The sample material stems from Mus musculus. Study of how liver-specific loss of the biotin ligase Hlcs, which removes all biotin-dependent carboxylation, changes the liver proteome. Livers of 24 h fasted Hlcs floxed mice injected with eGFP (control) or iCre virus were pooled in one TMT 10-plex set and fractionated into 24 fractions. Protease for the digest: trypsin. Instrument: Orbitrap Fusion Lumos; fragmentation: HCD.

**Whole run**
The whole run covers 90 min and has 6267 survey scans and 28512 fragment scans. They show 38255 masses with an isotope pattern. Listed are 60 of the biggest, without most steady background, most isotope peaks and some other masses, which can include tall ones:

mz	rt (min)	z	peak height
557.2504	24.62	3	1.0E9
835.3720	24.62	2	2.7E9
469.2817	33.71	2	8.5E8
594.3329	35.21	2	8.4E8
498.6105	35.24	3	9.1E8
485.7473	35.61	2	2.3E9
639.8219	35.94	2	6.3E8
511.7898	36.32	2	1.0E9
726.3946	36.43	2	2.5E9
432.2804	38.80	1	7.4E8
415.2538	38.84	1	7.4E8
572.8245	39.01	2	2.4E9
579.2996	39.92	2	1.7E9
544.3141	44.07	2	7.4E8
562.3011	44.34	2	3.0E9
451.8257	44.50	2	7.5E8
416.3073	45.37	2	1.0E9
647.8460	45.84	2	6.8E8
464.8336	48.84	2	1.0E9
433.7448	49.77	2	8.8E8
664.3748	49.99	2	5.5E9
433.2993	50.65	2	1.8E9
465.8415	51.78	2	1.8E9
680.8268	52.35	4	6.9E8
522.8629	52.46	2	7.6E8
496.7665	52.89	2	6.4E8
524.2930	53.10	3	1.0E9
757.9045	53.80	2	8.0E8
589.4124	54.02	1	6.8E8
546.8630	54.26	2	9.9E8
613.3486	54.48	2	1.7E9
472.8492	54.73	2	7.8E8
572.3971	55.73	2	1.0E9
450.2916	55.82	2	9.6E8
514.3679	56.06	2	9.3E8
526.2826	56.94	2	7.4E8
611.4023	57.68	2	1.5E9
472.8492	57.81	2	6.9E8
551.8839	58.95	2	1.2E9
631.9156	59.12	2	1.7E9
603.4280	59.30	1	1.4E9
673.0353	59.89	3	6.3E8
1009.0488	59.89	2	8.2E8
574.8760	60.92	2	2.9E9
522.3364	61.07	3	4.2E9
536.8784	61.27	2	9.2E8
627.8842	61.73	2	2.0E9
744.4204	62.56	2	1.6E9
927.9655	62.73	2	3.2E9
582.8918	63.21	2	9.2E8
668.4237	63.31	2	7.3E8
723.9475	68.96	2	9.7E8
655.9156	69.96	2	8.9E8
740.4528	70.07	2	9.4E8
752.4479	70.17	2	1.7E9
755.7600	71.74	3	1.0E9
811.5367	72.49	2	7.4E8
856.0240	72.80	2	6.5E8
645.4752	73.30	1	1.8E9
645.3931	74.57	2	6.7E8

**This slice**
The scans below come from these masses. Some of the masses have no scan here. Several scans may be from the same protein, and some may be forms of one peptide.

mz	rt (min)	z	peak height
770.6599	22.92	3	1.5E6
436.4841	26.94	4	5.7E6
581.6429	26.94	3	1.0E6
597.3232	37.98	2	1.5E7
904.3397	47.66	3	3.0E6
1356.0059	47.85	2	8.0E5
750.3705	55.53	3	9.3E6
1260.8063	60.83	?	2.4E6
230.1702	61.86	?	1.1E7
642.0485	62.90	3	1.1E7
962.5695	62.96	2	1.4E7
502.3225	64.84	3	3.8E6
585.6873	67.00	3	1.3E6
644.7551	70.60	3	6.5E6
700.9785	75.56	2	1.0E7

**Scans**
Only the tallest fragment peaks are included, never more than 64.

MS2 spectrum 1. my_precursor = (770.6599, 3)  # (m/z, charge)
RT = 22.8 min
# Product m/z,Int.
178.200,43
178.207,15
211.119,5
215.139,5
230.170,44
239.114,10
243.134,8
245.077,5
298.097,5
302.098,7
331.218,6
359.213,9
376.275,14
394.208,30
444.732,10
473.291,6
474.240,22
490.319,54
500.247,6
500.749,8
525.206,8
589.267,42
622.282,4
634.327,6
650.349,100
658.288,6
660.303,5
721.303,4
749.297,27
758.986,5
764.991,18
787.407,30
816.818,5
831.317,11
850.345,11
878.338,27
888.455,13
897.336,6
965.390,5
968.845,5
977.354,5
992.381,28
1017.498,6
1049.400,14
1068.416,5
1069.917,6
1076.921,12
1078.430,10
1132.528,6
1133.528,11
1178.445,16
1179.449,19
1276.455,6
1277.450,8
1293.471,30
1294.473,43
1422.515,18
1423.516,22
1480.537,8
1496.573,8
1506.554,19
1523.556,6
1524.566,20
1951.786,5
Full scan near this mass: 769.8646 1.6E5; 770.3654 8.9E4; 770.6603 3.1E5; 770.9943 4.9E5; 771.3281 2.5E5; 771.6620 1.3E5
Potential peptides:
- [TMT6plex]-EDDC[Carbamidomethyl]ENGEDETHC[Carbamidomethyl]NK[TMT6plex] (confidence 0.99)
Ion assignments:
376.275: y1
490.319: y2
650.349: y3
787.407: y4
394.208: y4(2+)
888.455: y5
444.732: y5(2+)
1017.498: y6
1132.528: y7
359.213: b1
474.240: b2
589.267: b3
749.297: b4
878.338: b5
992.381: b6
1049.400: b7
1178.445: b8
1293.471: b9
1422.515: b10
1523.556: b11
473.291: y2-NH3
500.247: y6-H2O(2+)
622.282: y8-H2O(2+)
1276.455: b9-NH3
331.218: a1
721.303: a4
850.345: a5
764.991: precursor-NH3(3+)
211.119: int(TH-CO)
239.114: int(TH)
245.077: int(ED)
298.097: int(HC[Carbamidomethyl])
302.098: int(GED)
230.170: cleaved tag
1179.449: b8 13C
1277.450: b9-NH3 13C
1294.473: b9 13C
1423.516: b10 13C

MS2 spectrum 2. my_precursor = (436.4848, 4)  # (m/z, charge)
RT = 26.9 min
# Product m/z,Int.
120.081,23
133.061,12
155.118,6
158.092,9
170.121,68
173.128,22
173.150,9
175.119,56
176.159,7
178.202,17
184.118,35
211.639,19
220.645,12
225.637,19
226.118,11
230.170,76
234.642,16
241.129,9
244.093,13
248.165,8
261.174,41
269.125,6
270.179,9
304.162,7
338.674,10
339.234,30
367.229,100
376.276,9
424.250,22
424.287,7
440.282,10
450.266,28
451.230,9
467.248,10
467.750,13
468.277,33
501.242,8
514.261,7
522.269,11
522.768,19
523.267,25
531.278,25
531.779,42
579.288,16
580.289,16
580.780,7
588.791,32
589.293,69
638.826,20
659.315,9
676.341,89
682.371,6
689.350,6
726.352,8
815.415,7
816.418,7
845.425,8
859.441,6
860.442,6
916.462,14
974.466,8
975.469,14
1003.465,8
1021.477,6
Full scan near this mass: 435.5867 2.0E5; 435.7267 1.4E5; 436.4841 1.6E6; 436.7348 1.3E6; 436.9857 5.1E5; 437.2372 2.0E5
Potential peptides:
- [TMT6plex]-HTVDQTRPGAFER (confidence 0.99)
Ion assignments:
175.119: y1
304.162: y2
451.230: y3
226.118: y3(2+)
522.269: y4
579.288: y5
676.341: y6
338.674: y6(2+)
467.248: y8(2+)
531.278: y9(2+)
588.791: y10(2+)
367.229: b1
184.118: b1(2+)
468.277: b2
234.642: b2(2+)
682.371: b4
158.092: y1-NH3
659.315: y6-NH3
815.415: y7-NH3
916.462: y8-NH3
522.768: y9-NH3(2+)
450.266: b2-H2O
225.637: b2-H2O(2+)
339.234: a1
440.282: a2
244.093: int(DQ)
501.242: int(DQTR)
120.081: Imm-F
230.170: cleaved tag
816.418: y7-NH3 13C

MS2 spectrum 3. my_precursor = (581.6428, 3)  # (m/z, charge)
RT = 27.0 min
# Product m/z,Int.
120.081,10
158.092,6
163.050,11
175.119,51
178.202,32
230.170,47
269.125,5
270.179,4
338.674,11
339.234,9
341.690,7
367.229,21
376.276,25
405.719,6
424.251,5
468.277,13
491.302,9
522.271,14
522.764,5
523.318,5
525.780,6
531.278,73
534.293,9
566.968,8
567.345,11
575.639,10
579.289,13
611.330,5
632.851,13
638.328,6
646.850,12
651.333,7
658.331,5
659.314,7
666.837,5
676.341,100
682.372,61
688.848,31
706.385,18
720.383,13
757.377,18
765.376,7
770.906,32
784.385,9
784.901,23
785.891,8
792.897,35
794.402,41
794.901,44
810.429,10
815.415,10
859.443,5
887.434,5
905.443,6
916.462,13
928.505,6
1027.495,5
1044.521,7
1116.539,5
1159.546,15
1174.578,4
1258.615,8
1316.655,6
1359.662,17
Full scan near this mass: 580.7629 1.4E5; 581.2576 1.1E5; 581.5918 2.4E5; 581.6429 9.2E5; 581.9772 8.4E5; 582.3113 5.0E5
The same neutral mass as scan 2, at another charge and at about the same time. Shared peaks include that scan's b2, b4, y1, y4, y5, y6, y6(2+) and y9(2+).
Potential peptides:
- [TMT6plex]-HTVDQTRPGAFER (confidence 0.99)
Ion assignments:
175.119: y1
522.271: y4
579.289: y5
676.341: y6
338.674: y6(2+)
531.278: y9(2+)
638.328: y11(2+)
688.848: y12(2+)
367.229: b1
468.277: b2
567.345: b3
682.372: b4
341.690: b4(2+)
810.429: b5
405.719: b5(2+)
534.293: b7(2+)
611.330: b9(2+)
646.850: b10(2+)
720.383: b11(2+)
784.901: b12(2+)
158.092: y1-NH3
658.331: y6-H2O
659.314: y6-NH3
815.415: y7-NH3
916.462: y8-NH3
1044.521: y9-NH3
522.764: y9-NH3(2+)
1159.546: y10-NH3
1258.615: y11-NH3
1359.662: y12-NH3
525.780: b7-NH3(2+)
339.234: a1
575.639: precursor-H2O(3+)
120.081: Imm-F
230.170: cleaved tag

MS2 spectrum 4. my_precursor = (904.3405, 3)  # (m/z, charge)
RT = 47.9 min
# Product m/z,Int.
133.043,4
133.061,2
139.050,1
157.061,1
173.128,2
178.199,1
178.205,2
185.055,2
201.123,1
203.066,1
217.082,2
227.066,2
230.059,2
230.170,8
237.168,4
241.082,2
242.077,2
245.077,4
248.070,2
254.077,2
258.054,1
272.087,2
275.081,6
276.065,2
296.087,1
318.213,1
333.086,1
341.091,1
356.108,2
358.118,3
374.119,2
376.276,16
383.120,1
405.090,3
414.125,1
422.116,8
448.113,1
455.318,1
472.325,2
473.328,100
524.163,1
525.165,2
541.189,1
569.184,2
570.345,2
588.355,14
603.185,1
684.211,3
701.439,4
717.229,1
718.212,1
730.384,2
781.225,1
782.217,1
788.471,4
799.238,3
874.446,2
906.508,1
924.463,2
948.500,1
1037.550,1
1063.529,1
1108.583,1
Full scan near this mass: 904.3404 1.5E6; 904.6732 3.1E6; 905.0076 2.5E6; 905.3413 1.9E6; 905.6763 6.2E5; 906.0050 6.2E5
Potential peptides:
- C[Carbamidomethyl]NM[Oxidation]FDDC[Carbamidomethyl]GDGSDEEDC[Carbamidomethyl]SIDPK[TMT6plex] (confidence 0.99)
Ion assignments:
376.276: y1
473.328: y2
237.168: y2(2+)
588.355: y3
701.439: y4
788.471: y5
948.500: y6
1063.529: y7
275.081: b2
422.116: b3
569.184: b4
684.211: b5
799.238: b6
455.318: y2-H2O
570.345: y3-H2O
258.054: b2-NH3
358.118: b3-CH4SO
405.090: b3-NH3
781.225: b6-H2O
782.217: b6-NH3
133.043: a1
541.189: a4
173.128: int(SI-CO)
185.055: int(SD-H2O)
201.123: int(SI)
203.066: int(SD)
217.082: int(DE-CO)
227.066: int(DE-H2O)
230.059: int(C[Carbamidomethyl]S-H2O)
245.077: int(DE)
248.070: int(C[Carbamidomethyl]S)
276.065: int(DC[Carbamidomethyl])
333.086: int(DC[Carbamidomethyl]G)
356.108: int(DEE-H2O)
374.119: int(DEE)
448.113: int(DDC[Carbamidomethyl]G)
525.165: int(M[Oxidation]FDD)
230.170: cleaved tag

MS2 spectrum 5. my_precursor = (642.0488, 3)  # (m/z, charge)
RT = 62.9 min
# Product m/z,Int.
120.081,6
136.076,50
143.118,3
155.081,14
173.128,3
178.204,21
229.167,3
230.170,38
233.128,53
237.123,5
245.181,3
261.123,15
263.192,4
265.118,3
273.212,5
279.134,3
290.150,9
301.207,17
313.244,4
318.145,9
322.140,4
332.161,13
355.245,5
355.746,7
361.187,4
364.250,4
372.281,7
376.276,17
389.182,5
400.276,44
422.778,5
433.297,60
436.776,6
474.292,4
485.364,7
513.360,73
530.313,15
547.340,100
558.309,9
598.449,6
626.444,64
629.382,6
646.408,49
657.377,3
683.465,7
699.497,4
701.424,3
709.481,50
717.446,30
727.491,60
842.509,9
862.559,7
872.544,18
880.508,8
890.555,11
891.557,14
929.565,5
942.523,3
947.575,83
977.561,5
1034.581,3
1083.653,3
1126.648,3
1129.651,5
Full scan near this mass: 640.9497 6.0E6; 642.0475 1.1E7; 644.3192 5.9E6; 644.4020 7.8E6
Potential peptides:
- [TMT6plex]-AVLITYGPYAVNGK[TMT6plex] (confidence 0.99)
Ion assignments:
376.276: y1
433.297: y2
547.340: y3
646.408: y4
717.446: y5
880.508: y6
977.561: y7
1034.581: y8
301.207: b1
400.276: b2
513.360: b3
626.444: b4
727.491: b5
890.555: b6
947.575: b7
530.313: y3-NH3
629.382: y4-NH3
709.481: b5-H2O
872.544: b6-H2O
929.565: b7-H2O
273.212: a1
372.281: a2
485.364: a3
598.449: a4
699.497: a5
862.559: a6
155.081: int(GP)
233.128: int(PY-CO)
237.123: int(TY-CO)
261.123: int(PY)
265.118: int(TY)
318.145: int(YGP)
322.140: int(TYG)
332.161: int(PYA)
389.182: int(GPYA)
136.076: Imm-Y
230.170: cleaved tag

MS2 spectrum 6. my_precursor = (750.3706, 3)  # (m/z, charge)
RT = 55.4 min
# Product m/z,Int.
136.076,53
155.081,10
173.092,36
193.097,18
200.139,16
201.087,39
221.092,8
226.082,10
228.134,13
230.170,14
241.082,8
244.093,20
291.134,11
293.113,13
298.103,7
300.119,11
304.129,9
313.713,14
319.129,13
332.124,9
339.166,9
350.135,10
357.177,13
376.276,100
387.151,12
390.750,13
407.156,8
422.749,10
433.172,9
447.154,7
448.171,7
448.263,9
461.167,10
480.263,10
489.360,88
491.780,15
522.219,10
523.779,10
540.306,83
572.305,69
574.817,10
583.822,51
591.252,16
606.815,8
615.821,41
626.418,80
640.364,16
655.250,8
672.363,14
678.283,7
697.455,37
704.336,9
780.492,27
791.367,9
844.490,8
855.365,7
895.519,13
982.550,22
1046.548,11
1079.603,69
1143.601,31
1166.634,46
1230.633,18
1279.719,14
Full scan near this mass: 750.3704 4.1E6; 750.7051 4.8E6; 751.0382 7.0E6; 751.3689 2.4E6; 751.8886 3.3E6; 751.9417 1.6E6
Potential peptides:
- AEEGYENLLSPSDM[Oxidation]AHIK[TMT6plex] (confidence 0.99)
Ion assignments:
376.276: y1
489.360: y2
626.418: y3
313.713: y3(2+)
697.455: y4
844.490: y5
422.749: y5(2+)
480.263: y6(2+)
1046.548: y7
523.779: y7(2+)
1143.601: y8
572.305: y8(2+)
1230.633: y9
615.821: y9(2+)
672.363: y10(2+)
201.087: b2
387.151: b4
780.492: y5-CH4SO
390.750: y5-CH4SO(2+)
895.519: y6-CH4SO
448.263: y6-CH4SO(2+)
982.550: y7-CH4SO
491.780: y7-CH4SO(2+)
1079.603: y8-CH4SO
540.306: y8-CH4SO(2+)
1166.634: y9-CH4SO
583.822: y9-CH4SO(2+)
606.815: y9-H2O(2+)
1279.719: y10-CH4SO
640.364: y10-CH4SO(2+)
173.092: a2
193.097: int(GY-CO)
200.139: int(NL-CO)
221.092: int(GY)
226.082: int(EN-H2O)
228.134: int(NL)
244.093: int(EN)
293.113: int(YE)
300.119: int(PSD)
332.124: int(EGY-H2O)
339.166: int(ENL-H2O)
350.135: int(EGY)
357.177: int(ENL)
407.156: int(YEN)
447.154: int(PSDM[Oxidation])
655.250: int(PSDM[Oxidation]AH)
136.076: Imm-Y
230.170: cleaved tag

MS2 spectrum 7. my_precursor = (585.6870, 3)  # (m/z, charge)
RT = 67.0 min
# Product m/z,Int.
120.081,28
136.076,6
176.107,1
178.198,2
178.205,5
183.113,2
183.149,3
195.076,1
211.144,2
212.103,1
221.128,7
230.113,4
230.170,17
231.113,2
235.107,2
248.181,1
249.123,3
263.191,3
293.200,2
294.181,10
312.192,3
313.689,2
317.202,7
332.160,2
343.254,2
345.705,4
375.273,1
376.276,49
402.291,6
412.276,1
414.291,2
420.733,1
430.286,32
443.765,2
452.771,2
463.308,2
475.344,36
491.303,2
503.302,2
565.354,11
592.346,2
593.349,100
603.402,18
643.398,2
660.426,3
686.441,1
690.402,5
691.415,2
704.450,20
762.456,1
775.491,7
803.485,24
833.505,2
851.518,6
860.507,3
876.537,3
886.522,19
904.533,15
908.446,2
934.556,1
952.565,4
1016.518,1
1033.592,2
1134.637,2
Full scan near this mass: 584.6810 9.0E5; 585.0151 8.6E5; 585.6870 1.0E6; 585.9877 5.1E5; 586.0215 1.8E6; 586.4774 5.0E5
Potential peptides:
- [TMT6plex]-SLYPLTFTQVK[TMT6plex] (confidence 0.99)
Ion assignments:
376.276: y1
475.344: y2
603.402: y3
704.450: y4
851.518: y5
952.565: y6
317.202: b1
430.286: b2
593.349: b3
690.402: b4
803.485: b5
904.533: b6
686.441: y4-H2O
833.505: y5-H2O
934.556: y6-H2O
412.276: b2-H2O
886.522: b6-H2O
1033.592: b7-H2O
1134.637: b8-H2O
402.291: a2
565.354: a3
775.491: a5
876.537: a6
183.149: int(PL-CO)
211.144: int(PL)
212.103: int(TQ-H2O)
221.128: int(TF-CO)
230.113: int(TQ)
231.113: int(TF-H2O)
249.123: int(TF)
294.181: int(PLT-H2O)
312.192: int(PLT)
120.081: Imm-F
136.076: Imm-Y
230.170: cleaved tag

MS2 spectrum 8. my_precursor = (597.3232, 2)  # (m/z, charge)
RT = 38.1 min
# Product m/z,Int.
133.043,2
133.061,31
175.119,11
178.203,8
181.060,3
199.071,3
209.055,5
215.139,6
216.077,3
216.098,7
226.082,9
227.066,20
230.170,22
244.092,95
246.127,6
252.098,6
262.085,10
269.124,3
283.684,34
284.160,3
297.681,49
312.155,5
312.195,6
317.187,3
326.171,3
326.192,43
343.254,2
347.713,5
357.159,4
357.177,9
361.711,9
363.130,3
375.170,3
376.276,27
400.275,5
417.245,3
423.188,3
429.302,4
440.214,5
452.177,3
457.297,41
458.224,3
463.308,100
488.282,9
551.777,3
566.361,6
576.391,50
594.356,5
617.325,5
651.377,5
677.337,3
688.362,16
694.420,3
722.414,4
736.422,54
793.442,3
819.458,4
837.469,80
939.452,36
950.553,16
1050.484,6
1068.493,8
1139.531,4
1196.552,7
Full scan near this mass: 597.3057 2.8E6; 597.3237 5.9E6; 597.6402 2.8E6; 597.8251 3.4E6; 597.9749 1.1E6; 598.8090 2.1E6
Potential peptides:
- DQITC[Carbamidomethyl]ISK[TMT6plex] (confidence 0.99)
Ion assignments:
376.276: y1
463.308: y2
576.391: y3
736.422: y4
837.469: y5
950.553: y6
244.092: b2
357.177: b3
458.224: b4
819.458: y5-H2O
226.082: b2-H2O
227.066: b2-NH3
440.214: b4-H2O
216.098: a2
215.139: int(IT)
262.085: int(TC[Carbamidomethyl])
357.159: int(ITC[Carbamidomethyl]-H2O)
375.170: int(ITC[Carbamidomethyl])
133.043: Imm-C(cam)
230.170: cleaved tag

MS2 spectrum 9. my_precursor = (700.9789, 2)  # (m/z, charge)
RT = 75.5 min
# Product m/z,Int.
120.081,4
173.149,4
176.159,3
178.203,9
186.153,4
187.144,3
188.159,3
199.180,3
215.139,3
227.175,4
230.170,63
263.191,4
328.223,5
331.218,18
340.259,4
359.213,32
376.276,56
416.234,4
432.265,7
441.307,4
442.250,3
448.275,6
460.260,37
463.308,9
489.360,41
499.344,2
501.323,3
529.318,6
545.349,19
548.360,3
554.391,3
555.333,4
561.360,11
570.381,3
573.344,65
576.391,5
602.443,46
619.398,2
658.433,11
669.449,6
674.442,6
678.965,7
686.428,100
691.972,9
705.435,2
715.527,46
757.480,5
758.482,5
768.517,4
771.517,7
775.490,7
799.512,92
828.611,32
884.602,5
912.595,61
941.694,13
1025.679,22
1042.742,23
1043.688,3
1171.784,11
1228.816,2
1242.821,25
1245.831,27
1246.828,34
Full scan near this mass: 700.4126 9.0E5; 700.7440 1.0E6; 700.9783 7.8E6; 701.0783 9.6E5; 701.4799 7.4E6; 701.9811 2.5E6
Potential peptides:
- [TMT6plex]-ETLLLLLK[TMT6plex] (confidence 0.95)
Ion assignments:
376.276: y1
489.360: y2
602.443: y3
715.527: y4
828.611: y5
941.694: y6
1042.742: y7
359.213: b1
460.260: b2
573.344: b3
686.428: b4
799.512: b5
912.595: b6
1025.679: b7
442.250: b2-H2O
555.333: b3-H2O
331.218: a1
432.265: a2
545.349: a3
658.433: a4
771.517: a5
884.602: a6
691.972: precursor-H2O(2+)
187.144: int(TL-CO)
199.180: int(LL-CO)
215.139: int(TL)
227.175: int(LL)
328.223: int(TLL)
340.259: int(LLL)
441.307: int(TLLL)
230.170: cleaved tag
Likely interfering peptide: [TMT6plex]-AFIITINSFGTELSK[TMT6plex] [z=3] - b2 448.275, y2 463.308, b3 561.360, y3 576.391, b4 674.442, y4 705.435, b5 775.490

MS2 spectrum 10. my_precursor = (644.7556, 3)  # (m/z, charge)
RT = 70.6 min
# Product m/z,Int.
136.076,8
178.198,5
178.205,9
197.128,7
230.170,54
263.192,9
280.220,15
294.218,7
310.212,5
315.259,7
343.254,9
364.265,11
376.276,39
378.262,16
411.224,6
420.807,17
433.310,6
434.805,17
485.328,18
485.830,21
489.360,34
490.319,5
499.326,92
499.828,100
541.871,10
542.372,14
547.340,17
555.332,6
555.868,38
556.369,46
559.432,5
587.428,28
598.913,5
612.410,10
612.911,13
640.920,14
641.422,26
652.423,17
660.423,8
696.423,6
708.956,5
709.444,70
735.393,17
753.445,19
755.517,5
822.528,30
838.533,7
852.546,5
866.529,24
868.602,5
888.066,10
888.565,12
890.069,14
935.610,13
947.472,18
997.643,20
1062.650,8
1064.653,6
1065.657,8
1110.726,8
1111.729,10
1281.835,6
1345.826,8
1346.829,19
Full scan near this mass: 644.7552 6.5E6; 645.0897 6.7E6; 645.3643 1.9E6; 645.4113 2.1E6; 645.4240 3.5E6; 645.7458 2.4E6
Potential peptides:
- [TMT6plex]-K[TMT6plex]PALELLGYLK[TMT6plex] (confidence 0.99)
Ion assignments:
376.276: y1
489.360: y2
652.423: y3
709.444: y4
822.528: y5
935.610: y6
1064.653: y7
1345.826: y10
587.428: b1
294.218: b1(2+)
755.517: b3
378.262: b3(2+)
868.602: b4
434.805: b4(2+)
997.643: b5
499.326: b5(2+)
1110.726: b6
555.868: b6(2+)
612.410: b7(2+)
640.920: b8(2+)
490.319: b5-H2O(2+)
559.432: a1
411.224: int(PALE)
136.076: Imm-Y
230.170: cleaved tag
499.828: b5(2+) 13C
556.369: b6(2+) 13C
612.911: b7(2+) 13C
1065.657: y7 13C
1111.729: b6 13C

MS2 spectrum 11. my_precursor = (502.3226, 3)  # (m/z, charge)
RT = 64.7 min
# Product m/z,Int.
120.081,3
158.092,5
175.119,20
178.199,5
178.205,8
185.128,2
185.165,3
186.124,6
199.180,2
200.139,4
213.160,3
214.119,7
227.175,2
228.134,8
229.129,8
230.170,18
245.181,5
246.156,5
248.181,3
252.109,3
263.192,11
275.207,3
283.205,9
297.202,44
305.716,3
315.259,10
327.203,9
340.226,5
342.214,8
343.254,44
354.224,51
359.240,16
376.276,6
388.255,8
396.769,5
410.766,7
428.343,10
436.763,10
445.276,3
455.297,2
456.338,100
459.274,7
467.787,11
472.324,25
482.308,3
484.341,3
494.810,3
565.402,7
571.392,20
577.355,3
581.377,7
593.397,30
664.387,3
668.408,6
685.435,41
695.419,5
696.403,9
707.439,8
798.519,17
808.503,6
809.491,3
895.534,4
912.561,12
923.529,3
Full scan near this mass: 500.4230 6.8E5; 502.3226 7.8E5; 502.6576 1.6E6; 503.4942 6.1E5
Potential peptides:
- [TMT6plex]-LIHNLNVILAR (confidence 0.99)
Ion assignments:
175.119: y1
246.156: y2
359.240: y3
472.324: y4
571.392: y5
685.435: y6
798.519: y7
912.561: y8
343.254: b1
456.338: b2
593.397: b3
297.202: b3(2+)
707.439: b4
354.224: b4(2+)
410.766: b5(2+)
467.787: b6(2+)
158.092: y1-NH3
229.129: y2-NH3
342.214: y3-NH3
455.297: y4-NH3
668.408: y6-NH3
895.534: y8-NH3
459.274: b6-NH3(2+)
315.259: a1
428.343: a2
565.402: a3
185.128: int(LA)
185.165: int(VI-CO)
186.124: int(NV-CO)
199.180: int(IL-CO)
200.139: int(NL-CO)
213.160: int(VI)
214.119: int(NV)
227.175: int(IL)
228.134: int(NL)
252.109: int(HN)
327.203: int(LNV)
230.170: cleaved tag

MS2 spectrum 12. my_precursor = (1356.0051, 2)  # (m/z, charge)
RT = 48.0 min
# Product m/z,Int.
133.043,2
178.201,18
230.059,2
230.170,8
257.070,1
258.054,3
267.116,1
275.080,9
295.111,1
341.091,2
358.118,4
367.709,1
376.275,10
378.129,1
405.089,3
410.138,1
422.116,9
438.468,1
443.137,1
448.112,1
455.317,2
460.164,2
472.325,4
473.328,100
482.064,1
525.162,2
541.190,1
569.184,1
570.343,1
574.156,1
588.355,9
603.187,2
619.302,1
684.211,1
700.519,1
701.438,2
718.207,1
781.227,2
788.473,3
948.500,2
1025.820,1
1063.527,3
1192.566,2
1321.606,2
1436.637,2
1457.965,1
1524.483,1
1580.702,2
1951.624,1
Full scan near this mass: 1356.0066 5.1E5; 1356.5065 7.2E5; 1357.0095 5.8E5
The same neutral mass as scan 4, at another charge and at about the same time. The peaks in common include scan 4's b5, y1, y2, y3, y4, y5, y6 and y7.
Potential peptides:
- C[Carbamidomethyl]NM[Oxidation]FDDC[Carbamidomethyl]GDGSDEEDC[Carbamidomethyl]SIDPK[TMT6plex] (confidence 0.99)
Ion assignments:
376.275: y1
473.328: y2
588.355: y3
701.438: y4
788.473: y5
948.500: y6
1063.527: y7
1192.566: y8
1321.606: y9
1436.637: y10
1580.702: y12
275.080: b2
422.116: b3
569.184: b4
684.211: b5
455.317: y2-H2O
570.343: y3-H2O
257.070: b2-H2O
258.054: b2-NH3
358.118: b3-CH4SO
405.089: b3-NH3
781.227: b6-H2O
133.043: a1
541.190: a4
267.116: int(M[Oxidation]F-CO)
295.111: int(M[Oxidation]F)
378.129: int(FDD)
410.138: int(M[Oxidation]FD)
448.112: int(DDC[Carbamidomethyl]G)
525.162: int(M[Oxidation]FDD)
230.170: cleaved tag

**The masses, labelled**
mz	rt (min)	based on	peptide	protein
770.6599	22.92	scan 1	[TMT6plex]-EDDC[Carbamidomethyl]ENGEDETHC[Carbamidomethyl]NK[TMT6plex]	Lrp1
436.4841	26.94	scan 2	[TMT6plex]-HTVDQTRPGAFER	Lrp1
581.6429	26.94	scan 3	[TMT6plex]-HTVDQTRPGAFER	Lrp1
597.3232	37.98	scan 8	DQITC[Carbamidomethyl]ISK[TMT6plex]	Lrp1
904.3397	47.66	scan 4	C[Carbamidomethyl]NM[Oxidation]FDDC[Carbamidomethyl]GDGSDEEDC[Carbamidomethyl]SIDPK[TMT6plex]	Lrp1
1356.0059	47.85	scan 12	C[Carbamidomethyl]NM[Oxidation]FDDC[Carbamidomethyl]GDGSDEEDC[Carbamidomethyl]SIDPK[TMT6plex]	Lrp1
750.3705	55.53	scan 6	AEEGYENLLSPSDM[Oxidation]AHIK[TMT6plex]	Lrpap1
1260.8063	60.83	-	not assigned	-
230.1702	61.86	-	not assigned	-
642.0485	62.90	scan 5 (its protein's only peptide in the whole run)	[TMT6plex]-AVLITYGPYAVNGK[TMT6plex]	Mettl26 (rests on one peptide)
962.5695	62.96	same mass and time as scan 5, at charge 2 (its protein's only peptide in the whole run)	[TMT6plex]-AVLITYGPYAVNGK[TMT6plex]	Mettl26 (rests on one peptide)
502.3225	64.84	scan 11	[TMT6plex]-LIHNLNVILAR	Lrpap1
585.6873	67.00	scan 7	[TMT6plex]-SLYPLTFTQVK[TMT6plex]	Glb1
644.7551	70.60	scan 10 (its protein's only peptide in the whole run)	[TMT6plex]-K[TMT6plex]PALELLGYLK[TMT6plex]	Dap3 (rests on one peptide)
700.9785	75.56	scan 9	[TMT6plex]-ETLLLLLK[TMT6plex]	Vwa5a

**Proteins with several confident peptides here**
- Scans 1, 2, 3, 4, 8 and 12: 4 peptides of Prolow-density lipoprotein receptor-related protein 1 (Lrp1, Q91ZX7). These scans cover residues 37-44, 2311-2323, 2719-2733 and 3762-3782 of its 4545 residues.
- Scans 6 and 11: 2 peptides of Alpha-2-macroglobulin receptor-associated protein (Lrpap1, P55302). These scans cover residues 114-124 and 199-216 of its 360 residues.